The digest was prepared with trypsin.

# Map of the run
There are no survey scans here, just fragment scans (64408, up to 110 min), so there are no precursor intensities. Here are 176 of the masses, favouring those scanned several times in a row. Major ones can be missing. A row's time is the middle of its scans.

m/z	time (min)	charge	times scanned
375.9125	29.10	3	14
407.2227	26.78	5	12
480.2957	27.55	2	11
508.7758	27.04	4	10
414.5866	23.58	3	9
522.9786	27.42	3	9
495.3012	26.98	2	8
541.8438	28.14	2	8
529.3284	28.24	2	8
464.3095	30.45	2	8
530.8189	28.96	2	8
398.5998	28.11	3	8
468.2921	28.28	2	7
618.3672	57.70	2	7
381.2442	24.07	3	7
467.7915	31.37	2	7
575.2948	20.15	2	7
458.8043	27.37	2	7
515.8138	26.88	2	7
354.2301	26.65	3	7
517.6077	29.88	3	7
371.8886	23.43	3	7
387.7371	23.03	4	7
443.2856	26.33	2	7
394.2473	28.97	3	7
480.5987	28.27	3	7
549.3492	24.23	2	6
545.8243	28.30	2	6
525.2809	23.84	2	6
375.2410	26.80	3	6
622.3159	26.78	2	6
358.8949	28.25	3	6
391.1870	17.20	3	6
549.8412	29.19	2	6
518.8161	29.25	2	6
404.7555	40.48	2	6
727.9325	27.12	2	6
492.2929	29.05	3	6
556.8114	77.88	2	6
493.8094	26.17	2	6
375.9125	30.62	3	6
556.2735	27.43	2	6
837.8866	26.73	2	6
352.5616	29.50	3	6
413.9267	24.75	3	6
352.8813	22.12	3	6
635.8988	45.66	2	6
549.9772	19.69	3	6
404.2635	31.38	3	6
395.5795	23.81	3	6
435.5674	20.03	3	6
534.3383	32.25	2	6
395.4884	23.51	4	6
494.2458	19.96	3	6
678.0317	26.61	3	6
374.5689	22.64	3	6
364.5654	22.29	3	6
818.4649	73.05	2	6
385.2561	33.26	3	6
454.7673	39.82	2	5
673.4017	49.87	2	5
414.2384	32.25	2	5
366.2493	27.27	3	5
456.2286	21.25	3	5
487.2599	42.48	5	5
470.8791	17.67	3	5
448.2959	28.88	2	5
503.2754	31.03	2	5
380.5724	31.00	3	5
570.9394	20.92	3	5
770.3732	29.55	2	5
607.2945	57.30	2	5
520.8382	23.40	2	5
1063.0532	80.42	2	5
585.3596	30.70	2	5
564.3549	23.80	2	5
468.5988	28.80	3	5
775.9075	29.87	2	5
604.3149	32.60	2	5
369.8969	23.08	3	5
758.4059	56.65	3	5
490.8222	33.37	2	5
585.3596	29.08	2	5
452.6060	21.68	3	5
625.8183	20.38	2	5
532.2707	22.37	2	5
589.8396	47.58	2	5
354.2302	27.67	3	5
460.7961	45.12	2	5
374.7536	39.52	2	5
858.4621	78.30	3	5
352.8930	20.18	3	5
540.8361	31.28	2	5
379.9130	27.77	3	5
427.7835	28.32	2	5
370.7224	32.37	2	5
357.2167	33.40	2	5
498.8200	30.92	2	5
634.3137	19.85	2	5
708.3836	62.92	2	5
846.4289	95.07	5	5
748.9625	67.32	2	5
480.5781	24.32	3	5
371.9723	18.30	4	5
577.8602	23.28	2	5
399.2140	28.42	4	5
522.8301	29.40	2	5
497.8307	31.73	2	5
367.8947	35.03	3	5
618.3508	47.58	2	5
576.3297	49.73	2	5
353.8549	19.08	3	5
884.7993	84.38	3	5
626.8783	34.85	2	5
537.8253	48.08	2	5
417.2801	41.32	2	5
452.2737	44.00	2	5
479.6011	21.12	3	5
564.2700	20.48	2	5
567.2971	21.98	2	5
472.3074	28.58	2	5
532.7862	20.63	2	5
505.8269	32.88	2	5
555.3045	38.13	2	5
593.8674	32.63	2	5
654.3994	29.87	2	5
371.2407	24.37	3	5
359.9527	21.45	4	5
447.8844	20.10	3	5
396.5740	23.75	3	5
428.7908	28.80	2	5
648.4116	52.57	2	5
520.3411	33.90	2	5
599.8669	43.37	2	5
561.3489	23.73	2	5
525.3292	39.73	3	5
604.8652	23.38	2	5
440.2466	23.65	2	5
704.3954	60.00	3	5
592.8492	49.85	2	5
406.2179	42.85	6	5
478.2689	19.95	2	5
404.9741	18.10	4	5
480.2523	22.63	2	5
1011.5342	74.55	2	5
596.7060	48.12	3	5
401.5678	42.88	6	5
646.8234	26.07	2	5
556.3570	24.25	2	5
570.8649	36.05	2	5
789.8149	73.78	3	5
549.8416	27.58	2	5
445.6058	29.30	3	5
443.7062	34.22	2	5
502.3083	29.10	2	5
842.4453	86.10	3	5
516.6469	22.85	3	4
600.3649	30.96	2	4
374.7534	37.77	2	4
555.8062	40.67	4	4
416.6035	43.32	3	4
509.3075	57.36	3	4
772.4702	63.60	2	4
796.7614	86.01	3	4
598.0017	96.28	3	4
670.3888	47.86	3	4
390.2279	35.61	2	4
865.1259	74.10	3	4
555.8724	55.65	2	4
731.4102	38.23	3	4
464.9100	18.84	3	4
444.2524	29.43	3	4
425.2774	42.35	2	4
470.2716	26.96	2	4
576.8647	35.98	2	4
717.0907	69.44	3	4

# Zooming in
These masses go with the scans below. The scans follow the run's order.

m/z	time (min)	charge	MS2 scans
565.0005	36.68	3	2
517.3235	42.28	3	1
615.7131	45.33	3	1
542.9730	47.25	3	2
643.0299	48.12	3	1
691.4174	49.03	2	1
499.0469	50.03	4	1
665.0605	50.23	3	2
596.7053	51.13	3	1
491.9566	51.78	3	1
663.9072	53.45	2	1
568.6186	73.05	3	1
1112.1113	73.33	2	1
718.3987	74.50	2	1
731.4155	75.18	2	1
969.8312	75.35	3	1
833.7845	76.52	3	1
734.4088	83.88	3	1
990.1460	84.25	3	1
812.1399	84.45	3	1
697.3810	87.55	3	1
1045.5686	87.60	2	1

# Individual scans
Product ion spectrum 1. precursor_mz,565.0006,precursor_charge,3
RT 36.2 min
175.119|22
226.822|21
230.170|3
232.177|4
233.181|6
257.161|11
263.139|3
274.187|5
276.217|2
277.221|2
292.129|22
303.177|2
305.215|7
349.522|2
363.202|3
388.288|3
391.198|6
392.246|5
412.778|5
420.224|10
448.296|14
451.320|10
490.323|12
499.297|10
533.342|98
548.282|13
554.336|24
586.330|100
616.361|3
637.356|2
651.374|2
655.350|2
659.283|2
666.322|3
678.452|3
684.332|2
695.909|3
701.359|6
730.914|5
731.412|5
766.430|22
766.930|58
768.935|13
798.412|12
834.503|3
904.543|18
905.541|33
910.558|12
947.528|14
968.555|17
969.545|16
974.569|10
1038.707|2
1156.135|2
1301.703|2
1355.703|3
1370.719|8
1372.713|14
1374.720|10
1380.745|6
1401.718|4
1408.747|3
Rank 1: [+304.2071]-SK[+304.2071]APN[+0.9840]SPVAGR
How sure: very high
Labelled peaks:
- y1, 175.119
- y3, 303.177
- whole tag, 305.215
- y8-NH3++, 391.198
- b1, 392.246
- b2++, 412.778
- b3++, 448.296
- y5, 499.297
- b5++, 554.336
- y6, 586.330
- y10++, 651.374
- y7-NH3, 684.332
- b8++, 695.909
- y7, 701.359
- y8, 798.412

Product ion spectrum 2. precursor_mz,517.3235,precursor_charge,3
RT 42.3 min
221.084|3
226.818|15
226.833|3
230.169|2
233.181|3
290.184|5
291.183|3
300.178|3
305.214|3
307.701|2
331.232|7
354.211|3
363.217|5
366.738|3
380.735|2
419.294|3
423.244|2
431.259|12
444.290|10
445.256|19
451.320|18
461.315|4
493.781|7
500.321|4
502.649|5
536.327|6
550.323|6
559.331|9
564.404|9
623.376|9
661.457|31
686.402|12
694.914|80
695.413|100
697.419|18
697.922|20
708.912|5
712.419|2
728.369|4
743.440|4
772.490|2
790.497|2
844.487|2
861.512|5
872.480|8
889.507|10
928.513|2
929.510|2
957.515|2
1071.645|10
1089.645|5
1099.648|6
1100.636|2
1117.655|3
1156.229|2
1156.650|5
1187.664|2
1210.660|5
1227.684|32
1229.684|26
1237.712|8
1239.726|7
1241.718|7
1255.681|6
Rank 1: [+304.2071]-RPTTEPLK[+304.2071]
How sure: very high
Labelled peaks:
- whole tag, 305.214
- y3++, 331.232
- b4++, 380.735
- b5++, 445.256
- y1, 451.320
- b1, 461.315
- b6++, 493.781
- y7-H2O++, 536.327
- b7++, 550.323
- y2, 564.404
- y3, 661.457
- b4-NH3, 743.440
- y4-H2O, 772.490
- y4, 790.497
- a5, 861.512
- b5-NH3, 872.480
- b5, 889.507
- y7-H2O, 1071.645
- y7, 1089.645
- b7, 1099.648

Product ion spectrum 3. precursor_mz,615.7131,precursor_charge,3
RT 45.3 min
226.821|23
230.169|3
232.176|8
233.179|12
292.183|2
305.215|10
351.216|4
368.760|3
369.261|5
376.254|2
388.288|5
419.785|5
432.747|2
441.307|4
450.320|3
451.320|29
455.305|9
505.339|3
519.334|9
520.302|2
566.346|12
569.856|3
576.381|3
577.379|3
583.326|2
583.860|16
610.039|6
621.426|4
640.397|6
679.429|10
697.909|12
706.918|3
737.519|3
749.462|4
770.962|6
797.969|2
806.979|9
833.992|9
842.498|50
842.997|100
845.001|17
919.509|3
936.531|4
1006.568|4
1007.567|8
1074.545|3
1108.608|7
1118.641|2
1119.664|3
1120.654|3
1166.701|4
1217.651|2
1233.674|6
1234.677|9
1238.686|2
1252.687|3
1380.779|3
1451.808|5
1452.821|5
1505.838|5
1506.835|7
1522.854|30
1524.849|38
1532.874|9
Rank 1: [+304.2071]-K[+304.2071]TAQELDK[+304.2071]
How sure: very high
Labelled peaks:
- whole tag, 305.215
- b1++, 369.261
- b2++, 419.785
- y1, 451.320
- b3++, 455.305
- b4++, 519.334
- y2, 566.346
- b5++, 583.860
- precursor-NH3+++, 610.039
- b6++, 640.397
- y3, 679.429
- b7++, 697.909
- b1, 737.519
- y5-NH3, 919.509
- y5, 936.531
- y6, 1007.567
- y7, 1108.608
- b5, 1166.701

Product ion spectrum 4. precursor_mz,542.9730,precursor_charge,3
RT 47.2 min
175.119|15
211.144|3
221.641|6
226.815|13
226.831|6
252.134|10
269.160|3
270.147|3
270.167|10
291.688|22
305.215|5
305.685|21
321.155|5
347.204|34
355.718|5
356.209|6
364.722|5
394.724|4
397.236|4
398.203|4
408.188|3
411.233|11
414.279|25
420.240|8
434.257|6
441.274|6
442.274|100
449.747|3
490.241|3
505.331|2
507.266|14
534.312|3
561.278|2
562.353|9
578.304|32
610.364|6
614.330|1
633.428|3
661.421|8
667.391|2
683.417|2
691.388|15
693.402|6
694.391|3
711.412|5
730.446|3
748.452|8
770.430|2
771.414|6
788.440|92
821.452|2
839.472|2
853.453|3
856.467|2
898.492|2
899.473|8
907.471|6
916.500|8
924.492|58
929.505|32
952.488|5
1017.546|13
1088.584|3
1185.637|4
Rank 1: [+304.2071]-HPATQPLAGFQR
How sure: very high
Labelled peaks:
- y1, 175.119
- int PL, 211.144
- b1++, 221.641
- int PAT-H2O, 252.134
- int PAT, 270.147
- b2++, 270.167
- whole tag, 305.215
- b3++, 305.685
- b4-H2O++, 347.204
- b4++, 356.209
- y7++, 394.724
- int PATQ, 398.203
- b5-H2O++, 411.233
- a1, 414.279
- b5++, 420.240
- b1, 442.274
- y4-NH3, 490.241
- y4, 507.266
- y5-NH3, 561.278
- y5, 578.304
- b3, 610.364
- int PLAGFQ, 614.330
- a4, 683.417
- y6, 691.388
- b4-H2O, 693.402
- b4, 711.412
- y7-NH3, 771.414
- y7, 788.440
- b5-H2O, 821.452
- b5, 839.472
- y8-NH3, 899.473
- y8, 916.500
- y9, 1017.546
- y10, 1088.584
- y11, 1185.637

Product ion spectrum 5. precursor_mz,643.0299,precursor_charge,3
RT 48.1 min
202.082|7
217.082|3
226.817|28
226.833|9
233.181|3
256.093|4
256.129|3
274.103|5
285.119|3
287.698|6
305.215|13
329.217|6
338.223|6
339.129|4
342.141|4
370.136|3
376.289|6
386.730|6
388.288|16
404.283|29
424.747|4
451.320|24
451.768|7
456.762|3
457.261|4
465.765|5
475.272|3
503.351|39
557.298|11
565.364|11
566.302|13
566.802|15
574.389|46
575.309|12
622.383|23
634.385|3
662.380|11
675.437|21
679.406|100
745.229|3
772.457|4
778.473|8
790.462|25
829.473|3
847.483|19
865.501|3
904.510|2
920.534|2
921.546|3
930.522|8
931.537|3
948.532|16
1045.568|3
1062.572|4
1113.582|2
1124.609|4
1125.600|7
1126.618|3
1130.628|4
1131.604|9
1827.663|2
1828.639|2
Rank 1: [+304.2071]-VVATDGTNSVGGNK[+304.2071]
How sure: very high
Labelled peaks:
- int NS, 202.082
- int TD, 217.082
- int TDG-H2O, 256.093
- int TDG, 274.103
- whole tag, 305.215
- a1, 376.289
- b1, 404.283
- y6-NH3++, 424.747
- y1, 451.320
- b2, 503.351
- y2, 565.364
- b3, 574.389
- y3, 622.383
- y4-NH3, 662.380
- b4, 675.437
- y4, 679.406
- b5-H2O, 772.457
- y5, 778.473
- b5, 790.462
- b6-H2O, 829.473
- b6, 847.483
- y6, 865.501
- a7, 920.534
- b7-H2O, 930.522
- b7, 948.532
- b8, 1062.572
- b9-H2O, 1131.604

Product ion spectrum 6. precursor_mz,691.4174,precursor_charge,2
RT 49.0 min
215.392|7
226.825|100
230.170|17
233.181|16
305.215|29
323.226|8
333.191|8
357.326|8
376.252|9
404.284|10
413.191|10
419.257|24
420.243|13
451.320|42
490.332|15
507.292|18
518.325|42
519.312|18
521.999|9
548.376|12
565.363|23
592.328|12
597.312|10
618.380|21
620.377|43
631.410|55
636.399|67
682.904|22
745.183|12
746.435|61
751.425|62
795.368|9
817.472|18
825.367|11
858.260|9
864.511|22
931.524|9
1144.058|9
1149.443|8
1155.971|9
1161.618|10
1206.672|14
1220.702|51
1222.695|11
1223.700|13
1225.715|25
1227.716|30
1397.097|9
Rank 1: [+304.2071]-NVLN[+0.9840]ANK[+304.2071]
How sure: very high
Labelled peaks:
- whole tag, 305.215
- b1, 419.257
- y1, 451.320
- a2, 490.332
- b2, 518.325
- y2, 565.363
- b3, 631.410
- y3, 636.399
- precursor-NH3++, 682.904
- b4, 746.435
- y4, 751.425
- b5, 817.472
- y5, 864.511
- b6, 931.524

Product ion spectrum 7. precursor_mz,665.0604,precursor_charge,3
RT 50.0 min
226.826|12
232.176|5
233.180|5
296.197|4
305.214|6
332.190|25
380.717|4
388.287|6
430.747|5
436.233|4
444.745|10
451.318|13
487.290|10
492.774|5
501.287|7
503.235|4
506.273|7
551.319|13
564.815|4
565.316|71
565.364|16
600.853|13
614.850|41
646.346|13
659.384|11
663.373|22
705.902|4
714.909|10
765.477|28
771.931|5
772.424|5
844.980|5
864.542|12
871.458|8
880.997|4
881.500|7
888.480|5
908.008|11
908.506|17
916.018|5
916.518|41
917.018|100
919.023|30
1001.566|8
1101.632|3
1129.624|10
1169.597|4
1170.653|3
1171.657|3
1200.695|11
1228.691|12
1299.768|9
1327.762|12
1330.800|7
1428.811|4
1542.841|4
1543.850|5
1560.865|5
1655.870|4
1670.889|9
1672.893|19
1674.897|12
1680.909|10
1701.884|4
Rank 1: [+304.2071]-SRDPQLQVVTNK[+304.2071]
How sure: very high
Labelled peaks:
- whole tag, 305.214
- b3++, 332.190
- b4++, 380.717
- b5-NH3++, 436.233
- b5++, 444.745
- y1, 451.318
- b6-NH3++, 492.774
- b6++, 501.287
- b7++, 565.316
- y2, 565.364
- b8++, 614.850
- b3-NH3, 646.346
- precursor-NH3+++, 659.384
- b3, 663.373
- b10-H2O++, 705.902
- b10++, 714.909
- y4, 765.477
- b11++, 771.931
- y5, 864.542
- b5-NH3, 871.458
- b5, 888.480
- b6, 1001.566
- a7, 1101.632
- b7, 1129.624
- a8, 1200.695
- b8, 1228.691
- a9, 1299.768
- b9, 1327.762
- y9, 1330.800
- b10, 1428.811
- b11, 1542.841
- b11 iso1, 1543.850

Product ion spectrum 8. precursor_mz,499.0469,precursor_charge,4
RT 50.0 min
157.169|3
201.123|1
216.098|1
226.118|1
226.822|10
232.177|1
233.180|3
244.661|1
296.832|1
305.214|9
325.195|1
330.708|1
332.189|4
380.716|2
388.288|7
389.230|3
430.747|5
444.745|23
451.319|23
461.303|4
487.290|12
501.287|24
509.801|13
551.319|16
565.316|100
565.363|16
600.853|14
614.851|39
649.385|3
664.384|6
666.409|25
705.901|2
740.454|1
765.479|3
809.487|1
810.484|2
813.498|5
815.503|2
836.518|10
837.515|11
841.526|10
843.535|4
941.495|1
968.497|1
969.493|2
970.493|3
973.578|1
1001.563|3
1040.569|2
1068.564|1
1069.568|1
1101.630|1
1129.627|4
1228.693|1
Same neutral mass as scan 7, at another charge and at about the same time. Recurring here: scan 7's b6++, b7, b7++, b8, b8++, y1, y2 and y4.
Rank 1: [+304.2071]-SRDPQLQVVTNK[+304.2071]
How sure: very high
Labelled peaks:
- int VT, 201.123
- int TN, 216.098
- int PQ, 226.118
- whole tag, 305.214
- y3-NH3++, 325.195
- b3++, 332.189
- b4++, 380.716
- b5++, 444.745
- y1, 451.319
- b6++, 501.287
- b7++, 565.316
- y2, 565.363
- b8++, 614.851
- y3-NH3, 649.385
- b9++, 664.384
- y3, 666.409
- b10-H2O++, 705.901
- y4, 765.479
- a6, 973.578
- b6, 1001.563
- a7, 1101.630
- b7, 1129.627
- b8, 1228.693

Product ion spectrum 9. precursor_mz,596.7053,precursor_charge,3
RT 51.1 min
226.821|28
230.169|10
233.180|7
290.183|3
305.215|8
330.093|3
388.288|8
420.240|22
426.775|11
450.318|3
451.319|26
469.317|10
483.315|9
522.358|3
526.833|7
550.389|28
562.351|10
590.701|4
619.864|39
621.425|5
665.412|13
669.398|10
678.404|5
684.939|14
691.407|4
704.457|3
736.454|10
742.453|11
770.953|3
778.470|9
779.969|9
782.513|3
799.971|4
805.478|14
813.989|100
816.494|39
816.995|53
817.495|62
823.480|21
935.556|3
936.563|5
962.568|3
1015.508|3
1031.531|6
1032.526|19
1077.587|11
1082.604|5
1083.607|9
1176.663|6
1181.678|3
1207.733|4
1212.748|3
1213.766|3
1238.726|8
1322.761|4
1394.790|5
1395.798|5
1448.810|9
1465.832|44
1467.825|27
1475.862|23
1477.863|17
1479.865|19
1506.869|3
Rank 1: [+304.2071]-DK[+304.2071]ISADVK[+304.2071]
How sure: very high
Labelled peaks:
- whole tag, 305.215
- b1, 420.240
- b2++, 426.775
- y1, 451.319
- b3++, 483.315
- b4++, 526.833
- y2, 550.389
- b5++, 562.351
- precursor-H2O+++, 590.701
- b6++, 619.864
- y3, 665.412
- b7++, 669.398
- y7++, 684.939
- int K[+304.2071]ISA, 704.457
- y4, 736.454
- y5-H2O, 805.478
- y5, 823.480
- y6, 936.563
- b6, 1238.726

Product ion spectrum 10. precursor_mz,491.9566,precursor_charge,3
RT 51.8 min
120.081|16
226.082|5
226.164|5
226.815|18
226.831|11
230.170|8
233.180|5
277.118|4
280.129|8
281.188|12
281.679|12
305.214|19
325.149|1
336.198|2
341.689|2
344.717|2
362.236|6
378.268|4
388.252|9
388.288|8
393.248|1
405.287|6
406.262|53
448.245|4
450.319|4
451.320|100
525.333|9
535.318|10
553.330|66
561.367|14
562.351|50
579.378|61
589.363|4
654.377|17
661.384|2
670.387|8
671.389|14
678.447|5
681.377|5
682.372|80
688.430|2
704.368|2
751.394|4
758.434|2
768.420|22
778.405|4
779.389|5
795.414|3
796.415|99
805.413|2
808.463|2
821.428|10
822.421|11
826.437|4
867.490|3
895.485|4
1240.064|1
Rank 1: [+304.2071]-TFENVQK[+304.2071]
How sure: very high
Labelled peaks:
- Imm-F, 120.081
- y1++, 226.164
- int FE, 277.118
- y2-NH3++, 281.679
- whole tag, 305.214
- a1, 378.268
- b1, 406.262
- y1, 451.320
- a2, 525.333
- b2-H2O, 535.318
- b2, 553.330
- y2-H2O, 561.367
- y2-NH3, 562.351
- y2, 579.378
- a3, 654.377
- y3, 678.447
- b3, 682.372
- a4, 768.420
- b4-H2O, 778.405
- b4-NH3, 779.389
- b4, 796.415
- a5, 867.490
- b5, 895.485

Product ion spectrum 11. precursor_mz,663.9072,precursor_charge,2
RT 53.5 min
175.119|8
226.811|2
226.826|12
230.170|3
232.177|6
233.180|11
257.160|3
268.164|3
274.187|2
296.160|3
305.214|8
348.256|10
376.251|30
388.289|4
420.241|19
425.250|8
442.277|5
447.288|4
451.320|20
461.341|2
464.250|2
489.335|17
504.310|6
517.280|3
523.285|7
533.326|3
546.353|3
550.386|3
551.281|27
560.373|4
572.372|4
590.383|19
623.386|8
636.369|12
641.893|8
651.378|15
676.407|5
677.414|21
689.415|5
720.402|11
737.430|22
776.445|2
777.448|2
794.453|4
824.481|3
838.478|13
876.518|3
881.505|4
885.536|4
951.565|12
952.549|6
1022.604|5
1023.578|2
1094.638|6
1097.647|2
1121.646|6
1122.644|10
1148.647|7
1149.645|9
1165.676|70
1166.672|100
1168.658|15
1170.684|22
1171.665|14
Rank 1: [+304.2071]-AITPPTPAVR
How sure: very high
Labelled peaks:
- y1, 175.119
- y2-NH3, 257.160
- int PAV, 268.164
- y2, 274.187
- int TPP, 296.160
- whole tag, 305.214
- a1, 348.256
- b1, 376.251
- y4-NH3, 425.250
- y4, 442.277
- a2, 461.341
- int PPTPA, 464.250
- b2, 489.335
- b3-H2O, 572.372
- b3, 590.383
- y7-NH3, 720.402
- y7, 737.430
- y8, 838.478
- b6, 885.536
- y9, 951.565
Likely co-fragmented peptide: [+304.2071]-AAGFPEK[+304.2071], 2+, precursor 664.40. Ions: b2 447.288, y1 451.320, b3 504.310, b4 651.378, y3 677.414, y4 824.481, y5 881.505

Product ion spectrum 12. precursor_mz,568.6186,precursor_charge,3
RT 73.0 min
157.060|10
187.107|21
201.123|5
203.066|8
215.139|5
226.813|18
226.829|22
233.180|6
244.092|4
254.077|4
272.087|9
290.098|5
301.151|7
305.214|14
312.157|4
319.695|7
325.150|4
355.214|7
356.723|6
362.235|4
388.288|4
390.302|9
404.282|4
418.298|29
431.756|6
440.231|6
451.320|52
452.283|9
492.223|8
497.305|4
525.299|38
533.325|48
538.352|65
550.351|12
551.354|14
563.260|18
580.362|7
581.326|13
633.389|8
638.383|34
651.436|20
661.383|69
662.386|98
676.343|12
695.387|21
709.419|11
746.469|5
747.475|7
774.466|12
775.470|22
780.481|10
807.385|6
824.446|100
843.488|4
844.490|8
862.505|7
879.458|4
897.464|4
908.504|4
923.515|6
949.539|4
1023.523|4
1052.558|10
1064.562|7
Rank 1: [+304.2071]-FEQTSMLAAMDR
How sure: high
Labelled peaks:
- whole tag, 305.214
- b1, 452.283
- y4, 492.223
- y5, 563.260
- b2, 581.326
- y6, 676.343
- y7, 807.385
- b5-H2O, 879.458
- b5, 897.464
Likely co-fragmented peptide: [+304.2071]-GYLADVELSK[+304.2071], 3+, precursor 568.33. Ions: y1 451.320, b2 525.299, y2 538.352, b3 638.383, y3 651.436, b4 709.419, y4 780.481, b5 824.446, b6 923.515, b7 1052.558

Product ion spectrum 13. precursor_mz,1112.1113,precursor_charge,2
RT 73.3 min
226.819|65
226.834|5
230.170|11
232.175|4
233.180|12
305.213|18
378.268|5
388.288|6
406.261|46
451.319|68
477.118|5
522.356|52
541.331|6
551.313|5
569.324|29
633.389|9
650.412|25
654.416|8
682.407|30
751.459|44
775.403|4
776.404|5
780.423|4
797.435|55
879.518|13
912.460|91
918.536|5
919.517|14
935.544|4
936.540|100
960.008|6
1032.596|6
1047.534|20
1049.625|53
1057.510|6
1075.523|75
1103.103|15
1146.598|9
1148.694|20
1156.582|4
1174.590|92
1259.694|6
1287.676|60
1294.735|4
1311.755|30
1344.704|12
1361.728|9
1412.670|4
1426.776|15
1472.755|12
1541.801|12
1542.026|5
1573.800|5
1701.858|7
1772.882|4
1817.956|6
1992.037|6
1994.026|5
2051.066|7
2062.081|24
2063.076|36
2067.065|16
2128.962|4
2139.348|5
Rank 1: [+304.2071]-TYLDDYVIGQTQAK[+304.2071]
How sure: very high
Labelled peaks:
- whole tag, 305.213
- a1, 378.268
- b1, 406.261
- y1, 451.319
- y2, 522.356
- a2, 541.331
- b2-H2O, 551.313
- b2, 569.324
- y3-NH3, 633.389
- y3, 650.412
- a3, 654.416
- b3, 682.407
- y4, 751.459
- b4, 797.435
- y5, 879.518
- b5, 912.460
- y6-H2O, 918.536
- y6-NH3, 919.517
- y6, 936.540
- y7-NH3, 1032.596
- a6, 1047.534
- y7, 1049.625
- b6-H2O, 1057.510
- b6, 1075.523
- precursor-H2O++, 1103.103
- a7, 1146.598
- y8, 1148.694
- b7-H2O, 1156.582
- b7, 1174.590
- b8, 1287.676
- y9-NH3, 1294.735
- y9, 1311.755
- b9, 1344.704
- y10, 1426.776
- b10, 1472.755
- y11, 1541.801
- b11, 1573.800
- b12, 1701.858
- b13, 1772.882
- y13, 1817.956

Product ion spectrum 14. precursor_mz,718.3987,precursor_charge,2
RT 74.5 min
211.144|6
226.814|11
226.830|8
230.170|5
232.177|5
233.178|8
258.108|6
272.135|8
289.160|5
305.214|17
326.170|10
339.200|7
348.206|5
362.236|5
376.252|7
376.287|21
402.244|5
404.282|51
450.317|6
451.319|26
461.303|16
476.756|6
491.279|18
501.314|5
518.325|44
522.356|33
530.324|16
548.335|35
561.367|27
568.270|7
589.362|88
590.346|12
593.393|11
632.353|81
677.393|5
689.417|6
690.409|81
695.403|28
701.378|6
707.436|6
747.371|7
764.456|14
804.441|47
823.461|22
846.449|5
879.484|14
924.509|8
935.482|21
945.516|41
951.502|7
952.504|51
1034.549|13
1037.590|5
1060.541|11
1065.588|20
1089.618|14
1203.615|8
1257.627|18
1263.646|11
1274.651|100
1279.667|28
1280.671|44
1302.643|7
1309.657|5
Rank 1: [+304.2071]-ADVVDMVINR
How sure: very high
Labelled peaks:
- y2-NH3, 272.135
- y2, 289.160
- whole tag, 305.214
- b1, 376.252
- y3, 402.244
- b2, 491.279
- y4, 501.314
- b3, 590.346
- y5, 632.353
- b4, 689.417
- b5, 804.441
- y7, 846.449
- b6, 935.482
- y8, 945.516
- b7, 1034.549
- y9, 1060.541
Likely co-fragmented peptide: [+304.2071]-GVSFQELPIDGNAAK[+304.2071], 3+, precursor 718.74. Ions: y1 451.319, b2 461.303, y2 522.356, b3 548.335, y3 593.393, b4 695.403, y4 707.436, y5 764.456, b5 823.461, y6 879.484, b6 952.504, b7 1065.588, y8 1089.618

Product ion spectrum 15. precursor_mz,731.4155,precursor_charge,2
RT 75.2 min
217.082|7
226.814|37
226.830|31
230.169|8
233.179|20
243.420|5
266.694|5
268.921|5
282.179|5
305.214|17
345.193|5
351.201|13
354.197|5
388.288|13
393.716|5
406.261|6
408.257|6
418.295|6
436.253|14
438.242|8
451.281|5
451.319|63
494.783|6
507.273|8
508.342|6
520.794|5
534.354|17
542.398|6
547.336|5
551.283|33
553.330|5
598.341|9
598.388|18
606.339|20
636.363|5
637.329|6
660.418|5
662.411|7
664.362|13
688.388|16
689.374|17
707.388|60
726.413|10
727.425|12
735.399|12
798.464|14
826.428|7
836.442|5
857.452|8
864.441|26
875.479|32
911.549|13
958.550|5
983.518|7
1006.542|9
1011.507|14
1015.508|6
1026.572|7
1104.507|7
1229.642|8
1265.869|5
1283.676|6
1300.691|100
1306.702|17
Rank 1: [+304.2071]-MDLAEFK[+304.2071]
How sure: moderate
Could also be: [+304.2071]-MDIAEFK[+304.2071] (very low)
The I/L forms fit the peaks equally well.
Labelled peaks (first sequence):
- whole tag, 305.214
- a1, 408.257
- b1, 436.253
- y1, 451.319
- b2, 551.283
- y2, 598.388
- a3, 636.363
- b3, 664.362
- y3, 727.425
- b4, 735.399
- y4, 798.464
- a5, 836.442
- b5, 864.441
- y5, 911.549
- a6, 983.518
- b6, 1011.507
- y6, 1026.572
Likely co-fragmented peptide: [+304.2071]-SDVTPALSEMMQM[+15.9949]K[+304.2071], 3+, precursor 731.38. Ions: b2 507.273, b3 606.339, b4 707.388, y3 726.413, y4 857.452, b6 875.479

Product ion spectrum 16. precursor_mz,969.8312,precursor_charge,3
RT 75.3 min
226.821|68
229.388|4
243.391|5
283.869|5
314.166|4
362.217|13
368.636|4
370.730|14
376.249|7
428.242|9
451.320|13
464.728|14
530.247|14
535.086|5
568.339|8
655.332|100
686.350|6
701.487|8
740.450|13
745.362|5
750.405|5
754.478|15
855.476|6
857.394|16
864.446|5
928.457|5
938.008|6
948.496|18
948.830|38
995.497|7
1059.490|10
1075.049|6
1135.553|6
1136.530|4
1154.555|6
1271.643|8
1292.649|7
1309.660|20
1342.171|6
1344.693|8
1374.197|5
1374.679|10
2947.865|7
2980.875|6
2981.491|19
Rank 1: [+304.2071]-AM[+15.9949]YQNMLVVIDPNQDDQPALRR
How sure: high
Labelled peaks:
- y6-NH3++, 362.217
- y6++, 370.730
- b1, 376.249
- y7++, 428.242
- y11++, 655.332
- b3, 686.350
- y6, 740.450
- b4-CH4SO, 750.405
- y7, 855.476
- b5-CH4SO, 864.446
- b5, 928.457
- precursor-CH4SO+++, 948.496
- precursor-CH4SO+++ iso1, 948.830
- b6-CH4SO, 995.497
- b6, 1059.490
- b7-H2O, 1154.555
- b8, 1271.643
- y11, 1309.660

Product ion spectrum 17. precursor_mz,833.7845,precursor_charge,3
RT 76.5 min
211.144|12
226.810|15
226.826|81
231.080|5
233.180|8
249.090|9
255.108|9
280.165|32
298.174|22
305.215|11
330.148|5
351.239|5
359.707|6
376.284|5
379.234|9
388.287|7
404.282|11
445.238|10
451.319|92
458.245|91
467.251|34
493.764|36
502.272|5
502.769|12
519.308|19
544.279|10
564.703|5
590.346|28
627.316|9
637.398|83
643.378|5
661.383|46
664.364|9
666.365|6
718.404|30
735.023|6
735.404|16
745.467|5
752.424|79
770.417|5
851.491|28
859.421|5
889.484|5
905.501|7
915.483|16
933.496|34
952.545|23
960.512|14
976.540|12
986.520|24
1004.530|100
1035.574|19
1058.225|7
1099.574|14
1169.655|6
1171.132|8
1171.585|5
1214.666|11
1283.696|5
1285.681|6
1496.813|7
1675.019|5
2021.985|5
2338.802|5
Rank 1: [+304.2071]-VDAAGNTAPLSVM[+15.9949]TVDWK[+304.2071]
How sure: very high
Labelled peaks:
- int PL, 211.144
- int M[+15.9949]T-H2O, 231.080
- int M[+15.9949]T, 249.090
- int PLS-H2O, 280.165
- int PLS, 298.174
- whole tag, 305.215
- a1, 376.284
- b1, 404.282
- y1, 451.319
- b2, 519.308
- int PLSVM[+15.9949], 544.279
- b3, 590.346
- y2, 637.398
- b4-H2O, 643.378
- b4, 661.383
- b5, 718.404
- y3-NH3, 735.404
- y3, 752.424
- y4, 851.491
- a7, 905.501
- b7-H2O, 915.483
- b7, 933.496
- y5, 952.545
- a8, 976.540
- b8-H2O, 986.520
- b8, 1004.530
- y6-CH4SO, 1035.574
- y6, 1099.574
- b10, 1214.666
- b11-H2O, 1283.696
- y8, 1285.681

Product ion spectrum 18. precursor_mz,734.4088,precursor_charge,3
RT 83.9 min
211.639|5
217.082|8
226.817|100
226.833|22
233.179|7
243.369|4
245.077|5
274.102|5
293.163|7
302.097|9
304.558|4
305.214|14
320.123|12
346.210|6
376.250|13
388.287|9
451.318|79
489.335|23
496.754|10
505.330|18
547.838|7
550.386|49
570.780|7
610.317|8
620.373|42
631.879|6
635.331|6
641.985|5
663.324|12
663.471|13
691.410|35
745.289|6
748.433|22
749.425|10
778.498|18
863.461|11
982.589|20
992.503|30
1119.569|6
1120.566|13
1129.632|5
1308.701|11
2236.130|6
Rank 1: [+304.2071]-ALMAGN[+0.9840]EQVGFDLVK[+304.2071]
How sure: very high
Labelled peaks:
- int N[+0.9840]E-CO, 217.082
- int N[+0.9840]E, 245.077
- int GN[+0.9840]E, 302.097
- whole tag, 305.214
- int GFD, 320.123
- b1, 376.250
- y1, 451.318
- b2, 489.335
- y2, 550.386
- b3, 620.373
- y3, 663.471
- b4, 691.410
- b5, 748.433
- y4, 778.498
- b6, 863.461
- y6, 982.589
- b7, 992.503
- b8, 1120.566

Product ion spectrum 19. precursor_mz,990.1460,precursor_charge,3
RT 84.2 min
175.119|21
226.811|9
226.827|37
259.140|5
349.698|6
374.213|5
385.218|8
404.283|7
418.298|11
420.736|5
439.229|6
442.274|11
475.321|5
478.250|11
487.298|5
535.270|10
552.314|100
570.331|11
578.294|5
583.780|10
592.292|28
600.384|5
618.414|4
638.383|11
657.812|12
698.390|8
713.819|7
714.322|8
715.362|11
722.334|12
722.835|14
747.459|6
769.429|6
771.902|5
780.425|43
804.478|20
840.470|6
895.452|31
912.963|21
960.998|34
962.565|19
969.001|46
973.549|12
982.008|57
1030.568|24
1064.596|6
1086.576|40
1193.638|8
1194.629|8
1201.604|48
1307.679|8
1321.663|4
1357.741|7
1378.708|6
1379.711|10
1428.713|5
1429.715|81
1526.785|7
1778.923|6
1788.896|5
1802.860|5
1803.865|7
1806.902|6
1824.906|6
Rank 1: [+304.2071]-HQQAADNNMEFANYGPFELLQAR
How sure: very high
Labelled peaks:
- y1, 175.119
- b3++, 349.698
- y3, 374.213
- b4++, 385.218
- b5++, 420.736
- b1, 442.274
- b6++, 478.250
- y4, 487.298
- b7++, 535.270
- b2, 570.331
- b8-NH3++, 583.780
- b8++, 592.292
- y5, 600.384
- b9++, 657.812
- b3, 698.390
- b10-NH3++, 713.819
- b10-NH3++ iso1, 714.322
- b10++, 722.334
- b10++ iso1, 722.835
- b4, 769.429
- b5, 840.470
- y8, 973.549
- y9, 1030.568
- y10, 1193.638
- y11, 1307.679
- y12, 1378.708

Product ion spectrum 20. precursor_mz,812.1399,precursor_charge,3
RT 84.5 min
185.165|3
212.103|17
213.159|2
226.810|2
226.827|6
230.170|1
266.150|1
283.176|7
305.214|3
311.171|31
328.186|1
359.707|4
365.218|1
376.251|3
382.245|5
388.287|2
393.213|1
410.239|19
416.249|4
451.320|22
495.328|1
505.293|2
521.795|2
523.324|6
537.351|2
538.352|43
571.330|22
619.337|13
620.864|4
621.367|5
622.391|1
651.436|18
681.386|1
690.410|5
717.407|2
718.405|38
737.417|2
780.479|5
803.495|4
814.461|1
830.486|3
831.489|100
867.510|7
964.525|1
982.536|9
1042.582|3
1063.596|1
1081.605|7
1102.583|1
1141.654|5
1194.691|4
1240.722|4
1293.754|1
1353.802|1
Rank 1: [+304.2071]-AENVIPNVVIVDSEISK[+304.2071]
How sure: very high
Labelled peaks:
- int VI-CO, 185.165
- int PN, 212.103
- int VI, 213.159
- whole tag, 305.214
- int PNV, 311.171
- int IVD, 328.186
- b1, 376.251
- int PNVV, 410.239
- y1, 451.320
- b2, 505.293
- int PNVVI, 523.324
- y2, 538.352
- b3, 619.337
- int PNVVIV, 622.391
- y3, 651.436
- a4, 690.410
- b4, 718.405
- y4, 780.479
- a5, 803.495
- b5-NH3, 814.461
- b5, 831.489
- y5, 867.510
- y6-H2O, 964.525
- y6, 982.536
- b7, 1042.582
- y7-H2O, 1063.596
- y7, 1081.605
- b8, 1141.654
- y8, 1194.691
- b9, 1240.722
- y9, 1293.754
- b10, 1353.802

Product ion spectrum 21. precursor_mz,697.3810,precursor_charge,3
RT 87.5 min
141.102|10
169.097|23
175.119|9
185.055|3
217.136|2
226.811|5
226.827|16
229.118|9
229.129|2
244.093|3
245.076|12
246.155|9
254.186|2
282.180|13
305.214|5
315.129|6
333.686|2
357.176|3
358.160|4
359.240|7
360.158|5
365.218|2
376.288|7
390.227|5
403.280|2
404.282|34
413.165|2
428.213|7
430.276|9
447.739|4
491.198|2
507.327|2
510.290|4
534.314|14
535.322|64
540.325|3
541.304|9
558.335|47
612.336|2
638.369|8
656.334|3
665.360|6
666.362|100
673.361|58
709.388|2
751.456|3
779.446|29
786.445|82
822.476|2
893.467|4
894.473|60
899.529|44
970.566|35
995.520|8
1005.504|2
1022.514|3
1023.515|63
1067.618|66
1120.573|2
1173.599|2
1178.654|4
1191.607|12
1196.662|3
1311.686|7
Rank 1: [+304.2071]-VMMIDEPAILDQAIAR
How sure: very high
Labelled peaks:
- int PA-CO, 141.102
- int PA, 169.097
- y1, 175.119
- int ID, 229.118
- y2-NH3, 229.129
- int DQ, 244.093
- int DE, 245.076
- y2, 246.155
- int PAI, 282.180
- whole tag, 305.214
- int DQA, 315.129
- int LDQ, 357.176
- int IDE, 358.160
- y3, 359.240
- int MID, 360.158
- a1, 376.288
- b1, 404.282
- int DEPA, 413.165
- int LDQA, 428.213
- y4, 430.276
- int MMID, 491.198
- a2, 507.327
- int PAILD, 510.290
- y10++, 534.314
- b2, 535.322
- y5-NH3, 541.304
- y5, 558.335
- a3, 638.369
- y6-NH3, 656.334
- b3, 666.362
- y6, 673.361
- a4, 751.456
- b4, 779.446
- y7, 786.445
- b5, 894.473
- y8, 899.529
- y9, 970.566
- a6, 995.520
- b6-H2O, 1005.504
- b6, 1023.515
- y10, 1067.618
- b7, 1120.573
- b8-H2O, 1173.599
- y11-H2O, 1178.654
- b8, 1191.607
- y11, 1196.662
- y12, 1311.686

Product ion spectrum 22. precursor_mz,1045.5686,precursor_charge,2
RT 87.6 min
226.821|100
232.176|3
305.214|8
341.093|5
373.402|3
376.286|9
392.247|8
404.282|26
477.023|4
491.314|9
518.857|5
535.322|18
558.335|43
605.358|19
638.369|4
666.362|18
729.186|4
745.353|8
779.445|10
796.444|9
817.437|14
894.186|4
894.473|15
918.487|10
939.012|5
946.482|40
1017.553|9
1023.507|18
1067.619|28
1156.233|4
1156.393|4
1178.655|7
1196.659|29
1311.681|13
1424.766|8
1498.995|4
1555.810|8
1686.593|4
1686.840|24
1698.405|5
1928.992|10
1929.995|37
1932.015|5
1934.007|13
Same neutral mass as scan 21, at another charge and at about the same time. Shared peaks include that scan's b3, b4, b5, b6, y5, y10, y11 and y12.
Rank 1: [+304.2071]-VMMIDEPAILDQAIAR
How sure: high
Labelled peaks:
- whole tag, 305.214
- a1, 376.286
- b1, 404.282
- b2, 535.322
- y5, 558.335
- a3, 638.369
- b3, 666.362
- b4, 779.445
- b5, 894.473
- b6, 1023.507
- y10, 1067.619
- y11-H2O, 1178.655
- y11, 1196.659
- y12, 1311.681
- y13, 1424.766
- y14, 1555.810
- y15, 1686.840

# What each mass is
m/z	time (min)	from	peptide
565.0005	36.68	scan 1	[+304.2071]-SK[+304.2071]APN[+0.9840]SPVAGR
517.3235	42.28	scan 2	[+304.2071]-RPTTEPLK[+304.2071]
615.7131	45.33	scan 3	[+304.2071]-K[+304.2071]TAQELDK[+304.2071]
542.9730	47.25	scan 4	[+304.2071]-HPATQPLAGFQR
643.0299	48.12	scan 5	[+304.2071]-VVATDGTNSVGGNK[+304.2071]
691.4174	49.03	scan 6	[+304.2071]-NVLN[+0.9840]ANK[+304.2071]
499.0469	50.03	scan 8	[+304.2071]-SRDPQLQVVTNK[+304.2071]
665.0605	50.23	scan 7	[+304.2071]-SRDPQLQVVTNK[+304.2071]
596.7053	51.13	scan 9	[+304.2071]-DK[+304.2071]ISADVK[+304.2071]
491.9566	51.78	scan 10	[+304.2071]-TFENVQK[+304.2071]
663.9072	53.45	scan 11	[+304.2071]-AITPPTPAVR
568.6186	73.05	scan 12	[+304.2071]-FEQTSMLAAMDR
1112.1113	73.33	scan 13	[+304.2071]-TYLDDYVIGQTQAK[+304.2071]
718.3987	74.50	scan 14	[+304.2071]-ADVVDMVINR
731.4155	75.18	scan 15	[+304.2071]-MDLAEFK[+304.2071] (I or L uncertain)
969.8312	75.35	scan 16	[+304.2071]-AM[+15.9949]YQNMLVVIDPNQDDQPALRR
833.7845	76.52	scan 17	[+304.2071]-VDAAGNTAPLSVM[+15.9949]TVDWK[+304.2071]
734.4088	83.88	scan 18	[+304.2071]-ALMAGN[+0.9840]EQVGFDLVK[+304.2071]
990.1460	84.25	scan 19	[+304.2071]-HQQAADNNMEFANYGPFELLQAR
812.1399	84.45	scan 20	[+304.2071]-AENVIPNVVIVDSEISK[+304.2071]
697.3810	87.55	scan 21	[+304.2071]-VMMIDEPAILDQAIAR
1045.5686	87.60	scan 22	[+304.2071]-VMMIDEPAILDQAIAR